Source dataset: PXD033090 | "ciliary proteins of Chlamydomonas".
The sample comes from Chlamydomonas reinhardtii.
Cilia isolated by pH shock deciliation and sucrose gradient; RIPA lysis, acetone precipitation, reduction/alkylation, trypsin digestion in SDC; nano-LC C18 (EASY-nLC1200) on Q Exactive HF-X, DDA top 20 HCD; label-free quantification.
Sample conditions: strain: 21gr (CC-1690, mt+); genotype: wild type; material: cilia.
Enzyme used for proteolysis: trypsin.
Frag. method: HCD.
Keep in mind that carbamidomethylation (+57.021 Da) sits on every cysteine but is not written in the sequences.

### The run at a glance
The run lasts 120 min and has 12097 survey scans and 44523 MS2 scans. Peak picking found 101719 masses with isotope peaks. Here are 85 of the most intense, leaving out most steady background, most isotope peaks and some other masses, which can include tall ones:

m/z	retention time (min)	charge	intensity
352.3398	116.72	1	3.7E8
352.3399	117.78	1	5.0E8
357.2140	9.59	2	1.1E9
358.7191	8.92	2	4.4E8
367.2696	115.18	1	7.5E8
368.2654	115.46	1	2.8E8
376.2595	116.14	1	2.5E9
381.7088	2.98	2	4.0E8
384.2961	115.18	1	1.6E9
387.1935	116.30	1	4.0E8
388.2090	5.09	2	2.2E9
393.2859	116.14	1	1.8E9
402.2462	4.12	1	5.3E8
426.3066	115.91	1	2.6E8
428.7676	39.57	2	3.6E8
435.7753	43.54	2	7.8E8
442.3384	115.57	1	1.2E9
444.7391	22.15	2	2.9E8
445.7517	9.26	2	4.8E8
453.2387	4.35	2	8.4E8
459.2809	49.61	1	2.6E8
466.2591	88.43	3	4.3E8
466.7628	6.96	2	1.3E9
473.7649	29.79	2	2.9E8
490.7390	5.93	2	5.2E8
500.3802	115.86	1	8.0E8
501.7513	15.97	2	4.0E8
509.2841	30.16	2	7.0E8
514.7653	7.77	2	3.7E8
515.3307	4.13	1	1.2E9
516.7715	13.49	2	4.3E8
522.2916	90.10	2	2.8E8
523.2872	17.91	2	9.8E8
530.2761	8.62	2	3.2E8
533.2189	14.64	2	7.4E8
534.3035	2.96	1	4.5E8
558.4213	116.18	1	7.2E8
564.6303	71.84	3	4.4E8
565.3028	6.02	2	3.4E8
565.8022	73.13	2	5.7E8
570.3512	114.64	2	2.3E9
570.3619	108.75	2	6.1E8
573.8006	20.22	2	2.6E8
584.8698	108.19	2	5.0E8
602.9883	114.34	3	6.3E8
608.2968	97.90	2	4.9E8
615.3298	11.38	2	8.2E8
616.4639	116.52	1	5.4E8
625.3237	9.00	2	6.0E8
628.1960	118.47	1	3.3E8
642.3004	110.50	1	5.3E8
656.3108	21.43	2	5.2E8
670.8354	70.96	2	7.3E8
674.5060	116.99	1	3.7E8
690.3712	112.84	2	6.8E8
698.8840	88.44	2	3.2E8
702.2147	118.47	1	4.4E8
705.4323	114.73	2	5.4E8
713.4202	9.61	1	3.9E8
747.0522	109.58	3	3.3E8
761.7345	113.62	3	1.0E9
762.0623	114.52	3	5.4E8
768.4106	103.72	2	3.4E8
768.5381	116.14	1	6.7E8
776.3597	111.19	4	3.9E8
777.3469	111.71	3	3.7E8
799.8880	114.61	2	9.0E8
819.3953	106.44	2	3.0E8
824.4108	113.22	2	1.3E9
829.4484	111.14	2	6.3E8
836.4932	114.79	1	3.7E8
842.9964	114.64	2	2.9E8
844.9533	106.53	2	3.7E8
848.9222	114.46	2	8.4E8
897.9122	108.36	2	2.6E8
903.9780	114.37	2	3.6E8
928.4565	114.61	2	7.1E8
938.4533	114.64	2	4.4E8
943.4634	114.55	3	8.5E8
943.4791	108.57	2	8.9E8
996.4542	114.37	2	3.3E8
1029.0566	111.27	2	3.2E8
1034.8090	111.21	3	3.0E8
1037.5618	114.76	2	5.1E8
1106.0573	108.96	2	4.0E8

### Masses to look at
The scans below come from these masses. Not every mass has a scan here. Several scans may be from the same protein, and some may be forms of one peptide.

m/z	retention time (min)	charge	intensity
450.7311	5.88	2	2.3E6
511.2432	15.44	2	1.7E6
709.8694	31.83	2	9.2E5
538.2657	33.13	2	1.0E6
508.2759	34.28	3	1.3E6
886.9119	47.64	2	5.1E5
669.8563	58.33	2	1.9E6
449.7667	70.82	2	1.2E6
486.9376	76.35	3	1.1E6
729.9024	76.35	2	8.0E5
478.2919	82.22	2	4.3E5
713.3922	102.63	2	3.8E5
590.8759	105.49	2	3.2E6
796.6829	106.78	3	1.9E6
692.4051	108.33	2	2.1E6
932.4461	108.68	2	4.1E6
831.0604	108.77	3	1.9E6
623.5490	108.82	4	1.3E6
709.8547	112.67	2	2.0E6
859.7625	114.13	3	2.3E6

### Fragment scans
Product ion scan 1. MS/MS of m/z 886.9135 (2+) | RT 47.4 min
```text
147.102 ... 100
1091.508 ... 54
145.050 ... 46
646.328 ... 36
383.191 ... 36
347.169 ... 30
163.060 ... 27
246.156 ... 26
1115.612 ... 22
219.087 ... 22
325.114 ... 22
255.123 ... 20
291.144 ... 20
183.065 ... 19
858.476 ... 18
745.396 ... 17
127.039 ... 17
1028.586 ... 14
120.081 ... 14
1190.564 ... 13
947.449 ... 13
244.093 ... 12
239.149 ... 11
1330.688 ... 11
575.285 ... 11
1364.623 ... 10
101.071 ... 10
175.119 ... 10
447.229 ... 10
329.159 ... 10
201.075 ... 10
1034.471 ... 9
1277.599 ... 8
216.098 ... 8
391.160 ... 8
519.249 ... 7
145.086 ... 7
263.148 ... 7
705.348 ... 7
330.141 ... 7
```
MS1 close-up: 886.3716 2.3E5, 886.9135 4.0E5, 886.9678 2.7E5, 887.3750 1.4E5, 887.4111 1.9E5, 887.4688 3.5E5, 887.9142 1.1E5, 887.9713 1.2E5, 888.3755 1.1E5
Fragment assignments: 120.081 imm(F); 175.119 y1; 216.098 int. SGA; 244.093 b3-H2O; 246.156 y2; 330.141 int. SGAN; 391.160 b4-H2O; 519.249 y5; 705.348 y7; 947.449 y10; 1034.471 y11; 1091.508 y12; 1190.564 y13; 1277.599 y14; 1364.623 y15
Call: SSSFSSVGSGANSVASDAR
How sure: fairly high
From: PAS domain-containing protein (CHLRE_17g708000v5, A0A2K3CPE2)
Likely interfering peptide: LSQNSQSGLLVAQGGSAR (2+, m/z 886.97): 447.229 y5; 575.285 y6; 745.396 y8; 858.476 y9; 1115.612 y12

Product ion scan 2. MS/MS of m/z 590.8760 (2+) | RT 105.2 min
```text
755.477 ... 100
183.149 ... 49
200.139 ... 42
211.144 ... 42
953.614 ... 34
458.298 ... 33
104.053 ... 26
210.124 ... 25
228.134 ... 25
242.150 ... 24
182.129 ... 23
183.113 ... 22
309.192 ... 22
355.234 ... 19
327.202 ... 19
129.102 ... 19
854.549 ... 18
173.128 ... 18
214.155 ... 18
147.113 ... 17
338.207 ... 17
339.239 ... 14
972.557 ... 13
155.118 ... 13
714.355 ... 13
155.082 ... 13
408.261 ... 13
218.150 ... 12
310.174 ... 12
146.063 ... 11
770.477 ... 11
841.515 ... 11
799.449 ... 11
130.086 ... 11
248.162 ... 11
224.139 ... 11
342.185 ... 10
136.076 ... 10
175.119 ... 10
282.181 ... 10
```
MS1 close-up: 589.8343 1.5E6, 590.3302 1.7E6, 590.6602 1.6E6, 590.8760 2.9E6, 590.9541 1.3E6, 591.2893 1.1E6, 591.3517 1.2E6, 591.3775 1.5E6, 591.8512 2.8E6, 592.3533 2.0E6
Fragment assignments: 175.119 y1; 200.139 a2; 210.124 b2-H2O; 228.134 b2; 309.192 b3-H2O; 310.174 b3-NH3; 327.202 b3; 408.261 b4-H2O; 755.477 y7; 854.549 y8; 953.614 y9
Call: QVVVPATVVLR
How sure: fairly high
From: Uncharacterized protein (CHLRE_01g025400v5, A0A2K3E6E5)

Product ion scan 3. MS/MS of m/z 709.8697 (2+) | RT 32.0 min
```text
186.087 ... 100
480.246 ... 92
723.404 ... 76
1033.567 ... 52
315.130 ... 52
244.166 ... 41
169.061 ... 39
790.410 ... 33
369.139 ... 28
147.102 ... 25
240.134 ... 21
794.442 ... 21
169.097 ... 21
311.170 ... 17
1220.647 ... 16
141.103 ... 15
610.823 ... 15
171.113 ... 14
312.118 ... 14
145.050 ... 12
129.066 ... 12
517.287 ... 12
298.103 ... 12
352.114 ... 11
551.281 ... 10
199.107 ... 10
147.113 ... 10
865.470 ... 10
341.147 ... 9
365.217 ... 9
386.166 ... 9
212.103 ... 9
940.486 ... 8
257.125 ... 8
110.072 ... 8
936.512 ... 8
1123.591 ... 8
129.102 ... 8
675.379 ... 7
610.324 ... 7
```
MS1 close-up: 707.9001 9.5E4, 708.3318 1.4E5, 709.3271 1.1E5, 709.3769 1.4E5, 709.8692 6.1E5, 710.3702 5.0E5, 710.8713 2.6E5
Fragment assignments: 129.102 y1-H2O; 141.103 int. AP-CO; 147.113 y1; 169.061 b2-NH3; 169.097 int. AP; 171.113 int. VA; 186.087 b2; 240.134 int. APA; 244.166 y2; 298.103 b3-NH3; 311.170 int. APAA; 315.130 b3; 365.217 int. APPV; 369.139 b4-NH3; 386.166 b4; 480.246 int. PPVAD; 517.287 y11^2; 723.404 y7; 794.442 y8; 865.470 y9; 936.512 y10; 1033.567 y11
Call: GQEAPAAAPPVADPK
How sure: high
From: PAS domain-containing protein (CHLRE_17g708000v5, A0A2K3CPE2)

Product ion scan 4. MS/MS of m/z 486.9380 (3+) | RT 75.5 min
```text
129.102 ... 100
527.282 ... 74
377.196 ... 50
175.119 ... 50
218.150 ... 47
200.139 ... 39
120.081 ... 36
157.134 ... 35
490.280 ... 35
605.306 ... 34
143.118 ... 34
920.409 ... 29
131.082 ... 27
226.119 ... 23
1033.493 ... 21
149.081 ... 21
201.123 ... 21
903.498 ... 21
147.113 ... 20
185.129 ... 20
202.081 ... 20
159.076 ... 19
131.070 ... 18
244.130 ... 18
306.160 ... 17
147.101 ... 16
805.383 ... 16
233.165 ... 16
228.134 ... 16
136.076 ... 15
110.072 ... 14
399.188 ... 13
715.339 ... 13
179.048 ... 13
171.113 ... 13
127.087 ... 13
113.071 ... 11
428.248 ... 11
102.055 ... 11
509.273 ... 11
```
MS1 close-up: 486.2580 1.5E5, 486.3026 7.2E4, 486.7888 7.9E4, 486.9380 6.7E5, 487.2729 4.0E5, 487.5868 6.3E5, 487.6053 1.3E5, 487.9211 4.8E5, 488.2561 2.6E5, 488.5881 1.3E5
Fragment assignments: 120.081 imm(F); 129.102 y1-H2O; 131.082 a2; 147.113 y1; 159.076 b2; 200.139 y2-H2O; 201.123 y2-NH3; 218.150 y2; 509.273 y5-H2O; 527.282 y5; 903.498 y8
Call: ASNIGITFKPPDAK
How sure: fairly high
From: Uncharacterized protein (CHLRE_01g025400v5, A0A2K3E6E5)
Likely interfering peptide: LADKLDAEDLAMR (3+, m/z 487.59): 175.119 y1; 185.129 b2; 306.160 y2; 377.196 y3; 428.248 b4; 490.280 y4; 605.306 y5; 805.383 y7; 920.409 y8; 1033.493 y9

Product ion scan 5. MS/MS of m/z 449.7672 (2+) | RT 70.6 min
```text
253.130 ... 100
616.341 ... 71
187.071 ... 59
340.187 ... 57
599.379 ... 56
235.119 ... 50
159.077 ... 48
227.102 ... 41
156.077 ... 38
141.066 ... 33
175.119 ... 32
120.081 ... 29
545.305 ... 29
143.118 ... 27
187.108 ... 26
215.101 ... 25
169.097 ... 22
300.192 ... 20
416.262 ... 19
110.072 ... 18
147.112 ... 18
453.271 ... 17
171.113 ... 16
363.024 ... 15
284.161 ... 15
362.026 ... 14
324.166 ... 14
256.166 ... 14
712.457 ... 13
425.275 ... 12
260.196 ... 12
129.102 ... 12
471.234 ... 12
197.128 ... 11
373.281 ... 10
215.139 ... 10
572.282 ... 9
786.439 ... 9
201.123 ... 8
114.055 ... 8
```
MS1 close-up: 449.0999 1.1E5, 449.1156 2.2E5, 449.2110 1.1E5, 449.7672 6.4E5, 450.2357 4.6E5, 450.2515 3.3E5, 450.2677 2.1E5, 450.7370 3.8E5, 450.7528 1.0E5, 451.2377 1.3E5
Fragment assignments: 129.102 y1-H2O; 147.112 y1; 159.077 a2; 187.071 b2; 260.196 y2; 300.192 y5^2; 340.187 int. ELP; 373.281 y3; 453.271 int. LPEI; 599.379 y5; 712.457 y6
Call: GELPEIIK
How sure: high
From: PAS domain-containing protein (CHLRE_17g708000v5, A0A2K3CPE2)

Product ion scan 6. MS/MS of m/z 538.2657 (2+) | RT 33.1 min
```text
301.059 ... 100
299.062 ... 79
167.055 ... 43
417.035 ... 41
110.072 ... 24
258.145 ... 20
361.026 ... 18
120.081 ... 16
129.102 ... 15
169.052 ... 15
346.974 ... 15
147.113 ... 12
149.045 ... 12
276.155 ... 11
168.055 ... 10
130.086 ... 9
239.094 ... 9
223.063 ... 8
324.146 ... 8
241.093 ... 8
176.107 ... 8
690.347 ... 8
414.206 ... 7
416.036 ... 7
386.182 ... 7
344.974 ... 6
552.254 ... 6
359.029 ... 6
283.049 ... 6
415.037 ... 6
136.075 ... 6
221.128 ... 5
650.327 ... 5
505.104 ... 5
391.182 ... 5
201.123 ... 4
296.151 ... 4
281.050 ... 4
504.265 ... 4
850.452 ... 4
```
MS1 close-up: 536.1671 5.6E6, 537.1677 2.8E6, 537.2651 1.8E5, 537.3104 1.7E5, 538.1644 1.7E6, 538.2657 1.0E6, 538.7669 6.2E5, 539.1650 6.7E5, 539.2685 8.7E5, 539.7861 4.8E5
Fragment assignments: 110.072 imm(H); 120.081 imm(F); 129.102 y1-H2O; 130.086 y1-NH3; 147.113 y1; 221.128 a2; 258.145 y2-H2O; 276.155 y2; 386.182 b3; 391.182 y3; 414.206 y6^2; 504.265 y4; 552.254 int. HWLD; 690.347 y5
Call: FTHWLDEK
How sure: high
From: Uncharacterized protein (CHLRE_01g025400v5, A0A2K3E6E5)

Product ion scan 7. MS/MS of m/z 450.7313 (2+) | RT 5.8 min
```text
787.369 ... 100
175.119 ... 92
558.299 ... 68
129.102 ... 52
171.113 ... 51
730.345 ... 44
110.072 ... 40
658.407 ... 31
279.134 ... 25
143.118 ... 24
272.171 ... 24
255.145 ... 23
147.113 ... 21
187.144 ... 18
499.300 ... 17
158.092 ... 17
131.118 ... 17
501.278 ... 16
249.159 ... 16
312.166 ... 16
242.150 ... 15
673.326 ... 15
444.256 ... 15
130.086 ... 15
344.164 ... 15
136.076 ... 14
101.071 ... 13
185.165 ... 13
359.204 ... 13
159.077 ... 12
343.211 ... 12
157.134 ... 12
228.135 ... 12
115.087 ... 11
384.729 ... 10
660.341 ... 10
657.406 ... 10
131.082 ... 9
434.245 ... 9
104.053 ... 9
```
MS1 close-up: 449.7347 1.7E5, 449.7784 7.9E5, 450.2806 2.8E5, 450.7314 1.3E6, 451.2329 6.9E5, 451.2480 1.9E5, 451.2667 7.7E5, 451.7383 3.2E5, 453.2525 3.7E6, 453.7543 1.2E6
Fragment assignments: 131.082 int. GT-CO; 143.118 a2; 158.092 y1-NH3; 159.077 int. GT; 171.113 b2; 175.119 y1; 228.135 b3; 255.145 y2-NH3; 272.171 y2; 343.211 y3; 444.256 y4; 501.278 y5; 558.299 y6; 673.326 y7; 730.345 y8; 787.369 y9
Call: LGGDGGTAPR
How sure: high
From: PAS domain-containing protein (CHLRE_17g708000v5, A0A2K3CPE2)

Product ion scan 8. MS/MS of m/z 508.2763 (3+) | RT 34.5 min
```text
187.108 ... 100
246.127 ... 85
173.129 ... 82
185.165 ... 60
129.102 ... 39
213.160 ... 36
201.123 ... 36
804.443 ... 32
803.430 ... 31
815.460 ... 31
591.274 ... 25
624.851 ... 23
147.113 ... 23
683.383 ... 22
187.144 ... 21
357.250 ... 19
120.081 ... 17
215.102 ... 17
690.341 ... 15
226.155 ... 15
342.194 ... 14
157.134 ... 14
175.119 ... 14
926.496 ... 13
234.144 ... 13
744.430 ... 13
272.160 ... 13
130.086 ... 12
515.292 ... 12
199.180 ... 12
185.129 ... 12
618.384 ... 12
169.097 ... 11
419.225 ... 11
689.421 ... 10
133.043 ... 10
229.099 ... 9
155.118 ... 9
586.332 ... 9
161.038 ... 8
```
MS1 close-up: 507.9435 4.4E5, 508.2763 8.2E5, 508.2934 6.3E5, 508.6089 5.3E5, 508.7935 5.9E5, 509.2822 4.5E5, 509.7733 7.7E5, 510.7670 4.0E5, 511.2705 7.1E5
Fragment assignments: 129.102 y1-H2O; 130.086 y1-NH3; 133.043 a1; 147.113 y1; 234.144 y2; 246.127 a2; 342.194 y7-H2O^2; 624.851 y12^2; 683.383 y7-H2O; 803.430 b7-H2O; 926.496 y9
Call: CIPPKPQGPVDVSK with an M+1 precursor
How sure: fairly high
From: Uncharacterized protein (CHLRE_01g025400v5, A0A2K3E6E5)

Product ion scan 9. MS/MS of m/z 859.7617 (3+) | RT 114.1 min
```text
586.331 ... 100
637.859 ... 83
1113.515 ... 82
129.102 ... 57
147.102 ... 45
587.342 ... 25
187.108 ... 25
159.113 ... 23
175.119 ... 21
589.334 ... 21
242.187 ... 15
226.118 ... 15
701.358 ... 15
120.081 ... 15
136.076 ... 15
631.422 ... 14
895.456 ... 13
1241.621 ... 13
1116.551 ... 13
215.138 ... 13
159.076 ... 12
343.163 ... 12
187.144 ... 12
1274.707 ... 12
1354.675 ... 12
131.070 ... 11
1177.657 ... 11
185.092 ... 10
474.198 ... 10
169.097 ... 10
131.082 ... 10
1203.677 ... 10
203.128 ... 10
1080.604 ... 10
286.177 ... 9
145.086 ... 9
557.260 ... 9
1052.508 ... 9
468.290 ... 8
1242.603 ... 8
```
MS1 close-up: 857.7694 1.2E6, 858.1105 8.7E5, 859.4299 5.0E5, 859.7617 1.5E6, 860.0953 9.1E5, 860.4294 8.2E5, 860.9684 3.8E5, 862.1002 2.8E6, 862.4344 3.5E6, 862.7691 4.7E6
Fragment assignments: 120.081 imm(F); 131.082 int. GT-CO; 159.076 int. GT; 159.113 a2; 169.097 b2-H2O; 175.119 y1; 187.108 b2; 226.118 b3-H2O; 242.187 int. LK; 557.260 y10^2; 586.331 y5; 701.358 y6; 1052.508 y19^2; 1113.515 y10; 1116.551 y21^2; 1241.621 y11; 1354.675 y12
Call: VSGTGADSLFMGVLKPAEDDPNTVR with an M+1 precursor
How sure: fairly high
From: PAS domain-containing protein (CHLRE_17g708000v5, A0A2K3CPE2)

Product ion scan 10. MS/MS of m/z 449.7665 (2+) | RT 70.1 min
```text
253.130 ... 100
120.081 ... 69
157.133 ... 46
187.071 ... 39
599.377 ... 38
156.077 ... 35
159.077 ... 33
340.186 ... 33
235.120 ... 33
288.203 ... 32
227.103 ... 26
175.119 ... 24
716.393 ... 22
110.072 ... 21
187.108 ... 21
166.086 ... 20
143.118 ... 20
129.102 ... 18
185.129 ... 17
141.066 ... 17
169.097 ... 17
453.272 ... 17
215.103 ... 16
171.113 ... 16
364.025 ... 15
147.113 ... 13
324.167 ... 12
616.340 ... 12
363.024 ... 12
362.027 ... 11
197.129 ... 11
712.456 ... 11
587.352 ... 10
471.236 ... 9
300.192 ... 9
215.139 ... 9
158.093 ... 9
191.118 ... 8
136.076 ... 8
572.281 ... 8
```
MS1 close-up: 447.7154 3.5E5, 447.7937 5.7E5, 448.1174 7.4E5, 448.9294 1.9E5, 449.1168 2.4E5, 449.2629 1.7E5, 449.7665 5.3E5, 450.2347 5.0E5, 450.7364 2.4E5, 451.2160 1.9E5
Same precursor as scan 5. Recurring here: that scan's b2, y1, y5, y5^2 and y6.
Fragment assignments: 129.102 y1-H2O; 147.113 y1; 159.077 a2; 187.071 b2; 300.192 y5^2; 599.377 y5; 712.456 y6
Call: GELPEIIK
How sure: fairly high
From: PAS domain-containing protein (CHLRE_17g708000v5, A0A2K3CPE2)

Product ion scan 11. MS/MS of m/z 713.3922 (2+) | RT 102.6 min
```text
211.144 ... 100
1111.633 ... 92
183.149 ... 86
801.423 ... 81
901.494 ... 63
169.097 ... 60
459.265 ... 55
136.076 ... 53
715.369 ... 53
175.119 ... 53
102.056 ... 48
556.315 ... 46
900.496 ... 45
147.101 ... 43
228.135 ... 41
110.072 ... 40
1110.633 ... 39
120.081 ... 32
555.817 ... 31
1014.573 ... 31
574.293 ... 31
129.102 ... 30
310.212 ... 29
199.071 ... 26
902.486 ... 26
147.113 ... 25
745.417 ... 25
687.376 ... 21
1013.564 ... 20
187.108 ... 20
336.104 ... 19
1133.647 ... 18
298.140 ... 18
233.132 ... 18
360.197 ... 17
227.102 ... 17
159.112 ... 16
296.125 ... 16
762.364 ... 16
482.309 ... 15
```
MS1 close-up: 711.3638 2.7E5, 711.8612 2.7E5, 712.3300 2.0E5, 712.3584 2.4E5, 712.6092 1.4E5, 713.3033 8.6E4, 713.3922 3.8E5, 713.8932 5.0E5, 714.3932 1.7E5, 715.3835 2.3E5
Fragment assignments: 102.056 imm(E); 159.112 a2; 169.097 b2-H2O; 175.119 y1; 187.108 b2; 298.140 b3-H2O; 310.212 int. PLV; 360.197 y3; 459.265 y4; 555.817 y10^2; 574.293 y5; 687.376 y6; 801.423 y7; 900.496 y8; 1013.564 y9; 1110.633 y10
Call: VSEPLVNLDVANR
How sure: high
From: PAS domain-containing protein (CHLRE_17g708000v5, A0A2K3CPE2)

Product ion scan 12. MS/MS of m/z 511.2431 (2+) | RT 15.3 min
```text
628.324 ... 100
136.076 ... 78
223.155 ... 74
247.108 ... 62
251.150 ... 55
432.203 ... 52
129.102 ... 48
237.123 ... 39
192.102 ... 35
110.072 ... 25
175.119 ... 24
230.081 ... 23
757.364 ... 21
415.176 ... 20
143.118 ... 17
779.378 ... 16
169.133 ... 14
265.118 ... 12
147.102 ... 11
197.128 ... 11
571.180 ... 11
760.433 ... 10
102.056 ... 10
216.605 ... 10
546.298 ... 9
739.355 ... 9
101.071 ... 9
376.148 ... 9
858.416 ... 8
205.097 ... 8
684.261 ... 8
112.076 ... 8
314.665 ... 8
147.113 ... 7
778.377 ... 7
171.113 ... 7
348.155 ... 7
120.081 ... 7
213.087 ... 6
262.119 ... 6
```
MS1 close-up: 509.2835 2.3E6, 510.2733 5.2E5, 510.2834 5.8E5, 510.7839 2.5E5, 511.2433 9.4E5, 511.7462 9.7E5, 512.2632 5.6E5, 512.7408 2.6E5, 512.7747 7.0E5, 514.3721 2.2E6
Fragment assignments: 102.056 imm(E); 136.076 imm(Y); 169.133 int. PV-CO; 175.119 y1; 197.128 int. PV; 237.123 a2; 247.108 b2-H2O; 265.118 b2; 314.665 y5^2; 376.148 b3-H2O; 415.176 y3-NH3; 432.203 y3; 628.324 y5; 739.355 y6-H2O; 757.364 y6; 858.416 y7
Call: YTEPVPCR
How sure: high
From: PAS domain-containing protein (CHLRE_17g708000v5, A0A2K3CPE2)

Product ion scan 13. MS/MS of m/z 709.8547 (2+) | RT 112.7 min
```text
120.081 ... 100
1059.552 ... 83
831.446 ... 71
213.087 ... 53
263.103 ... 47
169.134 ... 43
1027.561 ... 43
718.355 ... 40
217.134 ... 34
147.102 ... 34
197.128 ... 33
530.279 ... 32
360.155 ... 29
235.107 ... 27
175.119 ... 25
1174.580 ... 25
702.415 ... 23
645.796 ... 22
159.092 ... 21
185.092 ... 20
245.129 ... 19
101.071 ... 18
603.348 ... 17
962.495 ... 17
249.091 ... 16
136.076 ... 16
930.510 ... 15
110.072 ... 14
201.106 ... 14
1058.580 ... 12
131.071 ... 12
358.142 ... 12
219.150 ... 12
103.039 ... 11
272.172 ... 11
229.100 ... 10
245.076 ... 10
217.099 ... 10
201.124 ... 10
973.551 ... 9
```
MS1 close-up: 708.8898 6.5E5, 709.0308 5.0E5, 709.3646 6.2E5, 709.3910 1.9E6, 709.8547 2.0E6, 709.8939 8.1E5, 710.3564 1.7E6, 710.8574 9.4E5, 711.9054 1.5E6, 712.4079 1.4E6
Fragment assignments: 120.081 imm(F); 175.119 y1; 185.092 int. PD-CO; 201.106 int. PM-CO; 213.087 int. PD; 217.134 a2; 229.100 int. PM; 245.129 b2; 358.142 int. PME; 360.155 b3; 530.279 y9^2; 603.348 y5; 702.415 y6; 962.495 y8; 1059.552 y9; 1174.580 y10
Call: FPDPMEVEIVSR
How sure: high
From: PAS domain-containing protein (CHLRE_17g708000v5, A0A2K3CPE2)

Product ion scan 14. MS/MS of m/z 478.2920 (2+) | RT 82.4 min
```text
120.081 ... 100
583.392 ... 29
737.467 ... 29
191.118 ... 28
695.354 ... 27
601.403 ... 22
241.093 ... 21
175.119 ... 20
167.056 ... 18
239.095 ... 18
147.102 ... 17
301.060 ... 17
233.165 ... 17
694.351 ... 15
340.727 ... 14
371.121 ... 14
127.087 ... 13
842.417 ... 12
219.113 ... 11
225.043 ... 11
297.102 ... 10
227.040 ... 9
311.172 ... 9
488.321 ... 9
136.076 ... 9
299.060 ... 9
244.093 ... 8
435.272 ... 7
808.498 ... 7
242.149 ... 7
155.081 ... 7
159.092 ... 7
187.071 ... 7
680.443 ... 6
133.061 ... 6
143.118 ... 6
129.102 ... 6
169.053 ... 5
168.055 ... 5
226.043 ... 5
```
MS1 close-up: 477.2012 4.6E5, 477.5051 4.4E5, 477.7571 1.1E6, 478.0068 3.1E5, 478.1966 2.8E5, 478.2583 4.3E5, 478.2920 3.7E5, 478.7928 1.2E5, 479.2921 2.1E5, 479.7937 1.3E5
Fragment assignments: 120.081 imm(F); 127.087 int. GP-CO; 155.081 int. GP; 175.119 y1; 191.118 a2; 219.113 b2; 340.727 y6^2; 583.392 y5; 680.443 y6; 737.467 y7; 808.498 y8
Call: FAGPPLVVR
How sure: high
From: EF-hand domain-containing protein (CHLRE_12g538850v5, A0A2K3D5B9)

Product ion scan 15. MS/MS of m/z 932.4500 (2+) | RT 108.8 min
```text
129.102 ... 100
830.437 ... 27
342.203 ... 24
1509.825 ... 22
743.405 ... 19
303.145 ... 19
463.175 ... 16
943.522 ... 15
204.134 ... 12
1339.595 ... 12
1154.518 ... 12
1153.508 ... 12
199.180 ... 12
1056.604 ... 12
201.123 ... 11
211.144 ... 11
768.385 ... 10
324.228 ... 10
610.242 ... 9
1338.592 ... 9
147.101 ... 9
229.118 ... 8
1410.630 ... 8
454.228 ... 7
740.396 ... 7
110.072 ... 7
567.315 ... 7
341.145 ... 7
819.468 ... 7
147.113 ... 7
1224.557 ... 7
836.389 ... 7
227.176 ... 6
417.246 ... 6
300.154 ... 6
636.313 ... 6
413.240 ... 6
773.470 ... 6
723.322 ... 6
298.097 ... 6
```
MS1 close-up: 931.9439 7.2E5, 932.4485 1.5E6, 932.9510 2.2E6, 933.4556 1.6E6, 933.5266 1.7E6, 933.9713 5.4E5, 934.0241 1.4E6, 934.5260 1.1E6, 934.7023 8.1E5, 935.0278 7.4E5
Fragment assignments: 199.180 a2; 227.176 b2; 342.203 b3; 636.313 y5; 836.389 y7; 1153.508 y10; 1154.518 y10 13C; 1224.557 y11; 1338.592 y12; 1339.595 y12 13C
Call: LLDLANASTEAEFQEGR
How sure: fairly high
From: PAS domain-containing protein (CHLRE_17g708000v5, A0A2K3CPE2)

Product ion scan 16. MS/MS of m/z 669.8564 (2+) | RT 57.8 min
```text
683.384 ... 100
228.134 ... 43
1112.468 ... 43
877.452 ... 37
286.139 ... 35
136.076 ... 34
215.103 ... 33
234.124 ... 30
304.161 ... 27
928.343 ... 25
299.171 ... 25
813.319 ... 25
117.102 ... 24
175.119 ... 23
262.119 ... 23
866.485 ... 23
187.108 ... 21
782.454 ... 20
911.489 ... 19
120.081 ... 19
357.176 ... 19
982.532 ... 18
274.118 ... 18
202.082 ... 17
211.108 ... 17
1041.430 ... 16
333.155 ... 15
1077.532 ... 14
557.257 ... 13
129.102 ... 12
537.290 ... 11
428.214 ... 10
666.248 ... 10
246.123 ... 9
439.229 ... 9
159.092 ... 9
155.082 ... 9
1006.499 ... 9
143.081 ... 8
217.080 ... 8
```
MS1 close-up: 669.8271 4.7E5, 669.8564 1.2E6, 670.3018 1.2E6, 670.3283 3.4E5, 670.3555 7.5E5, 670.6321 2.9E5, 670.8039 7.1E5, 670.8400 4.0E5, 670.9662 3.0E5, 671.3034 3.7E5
Fragment assignments: 175.119 y1; 187.108 a2; 215.103 b2; 286.139 b3; 357.176 b4; 428.214 b5; 557.257 b6; 683.384 y7; 782.454 y8; 911.489 y9; 982.532 y10
Call: DVAAAEVPAGPVSR
How sure: high
From: Uncharacterized protein (CHLRE_01g025400v5, A0A2K3E6E5)
Likely interfering peptide: VQALDFSCDER (2+, m/z 670.30): 228.134 b2; 299.171 b3; 304.161 y2; 666.248 y5; 813.319 y6; 928.343 y7; 1041.430 y8; 1112.468 y9

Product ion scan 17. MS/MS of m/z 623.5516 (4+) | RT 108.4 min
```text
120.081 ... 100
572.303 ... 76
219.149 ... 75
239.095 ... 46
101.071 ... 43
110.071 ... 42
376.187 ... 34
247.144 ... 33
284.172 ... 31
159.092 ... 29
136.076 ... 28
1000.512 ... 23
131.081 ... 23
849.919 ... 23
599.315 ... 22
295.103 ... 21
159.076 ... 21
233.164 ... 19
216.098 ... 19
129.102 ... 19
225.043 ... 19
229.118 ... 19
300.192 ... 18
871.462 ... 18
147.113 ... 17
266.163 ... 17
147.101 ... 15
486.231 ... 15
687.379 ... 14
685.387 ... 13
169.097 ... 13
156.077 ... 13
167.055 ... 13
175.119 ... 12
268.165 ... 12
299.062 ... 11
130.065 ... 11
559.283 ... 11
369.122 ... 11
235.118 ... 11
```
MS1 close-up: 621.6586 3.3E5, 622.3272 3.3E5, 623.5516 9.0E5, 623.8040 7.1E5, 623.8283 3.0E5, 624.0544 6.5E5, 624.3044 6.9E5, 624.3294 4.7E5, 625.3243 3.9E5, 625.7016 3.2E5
Fragment assignments: 101.071 imm(Q); 110.071 imm(H); 120.081 imm(F); 129.102 y1-H2O; 131.081 a2; 147.113 y1; 159.076 b2; 159.092 imm(W); 266.163 y2-H2O; 284.172 y2; 376.187 int. FLD; 486.231 y4; 599.315 y5; 849.919 y14^2
Call: ASQFLDMPHNVHSEWLLSDHK
How sure: fairly high
From: PAS domain-containing protein (CHLRE_17g708000v5, A0A2K3CPE2)

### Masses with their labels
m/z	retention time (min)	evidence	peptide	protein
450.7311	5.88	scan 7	LGGDGGTAPR	PAS domain-containing protein (A0A2K3CPE2)
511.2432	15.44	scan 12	YTEPVPCR	PAS domain-containing protein (A0A2K3CPE2)
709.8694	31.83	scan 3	GQEAPAAAPPVADPK	PAS domain-containing protein (A0A2K3CPE2)
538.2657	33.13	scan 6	FTHWLDEK	Uncharacterized protein (A0A2K3E6E5)
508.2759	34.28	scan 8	CIPPKPQGPVDVSK with an M+1 precursor	Uncharacterized protein (A0A2K3E6E5)
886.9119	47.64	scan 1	SSSFSSVGSGANSVASDAR	PAS domain-containing protein (A0A2K3CPE2)
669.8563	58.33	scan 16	DVAAAEVPAGPVSR	Uncharacterized protein (A0A2K3E6E5)
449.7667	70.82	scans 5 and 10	GELPEIIK	PAS domain-containing protein (A0A2K3CPE2)
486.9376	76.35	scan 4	ASNIGITFKPPDAK	Uncharacterized protein (A0A2K3E6E5)
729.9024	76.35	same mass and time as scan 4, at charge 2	ASNIGITFKPPDAK	Uncharacterized protein (A0A2K3E6E5)
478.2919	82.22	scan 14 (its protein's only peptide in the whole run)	FAGPPLVVR	EF-hand domain-containing protein (A0A2K3D5B9) (rests on one peptide)
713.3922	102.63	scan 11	VSEPLVNLDVANR	PAS domain-containing protein (A0A2K3CPE2)
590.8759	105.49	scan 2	QVVVPATVVLR	Uncharacterized protein (A0A2K3E6E5)
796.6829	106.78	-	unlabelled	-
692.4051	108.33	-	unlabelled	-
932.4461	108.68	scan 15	LLDLANASTEAEFQEGR	PAS domain-containing protein (A0A2K3CPE2)
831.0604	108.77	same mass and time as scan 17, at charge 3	ASQFLDMPHNVHSEWLLSDHK	PAS domain-containing protein (A0A2K3CPE2)
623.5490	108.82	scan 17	ASQFLDMPHNVHSEWLLSDHK	PAS domain-containing protein (A0A2K3CPE2)
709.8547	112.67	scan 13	FPDPMEVEIVSR	PAS domain-containing protein (A0A2K3CPE2)
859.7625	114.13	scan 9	VSGTGADSLFMGVLKPAEDDPNTVR with an M+1 precursor	PAS domain-containing protein (A0A2K3CPE2)

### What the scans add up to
- Scans 1, 3, 5, 7, 9, 10, 11, 12, 13, 15 and 17: 10 peptides of PAS domain-containing protein (CHLRE_17g708000v5, A0A2K3CPE2). These scans cover residues 8-26, 393-404, 722-746, 791-807, 819-826, 1010-1017, 1129-1149, 1225-1239, 1297-1306 and 1819-1831 of its 2126 residues.
- Scans 2, 4, 6, 8 and 16: 5 peptides of Uncharacterized protein (CHLRE_01g025400v5, A0A2K3E6E5). These scans cover residues 4659-4669, 4735-4742, 4821-4834, 4873-4886 and 4894-4907 of its 4929 residues.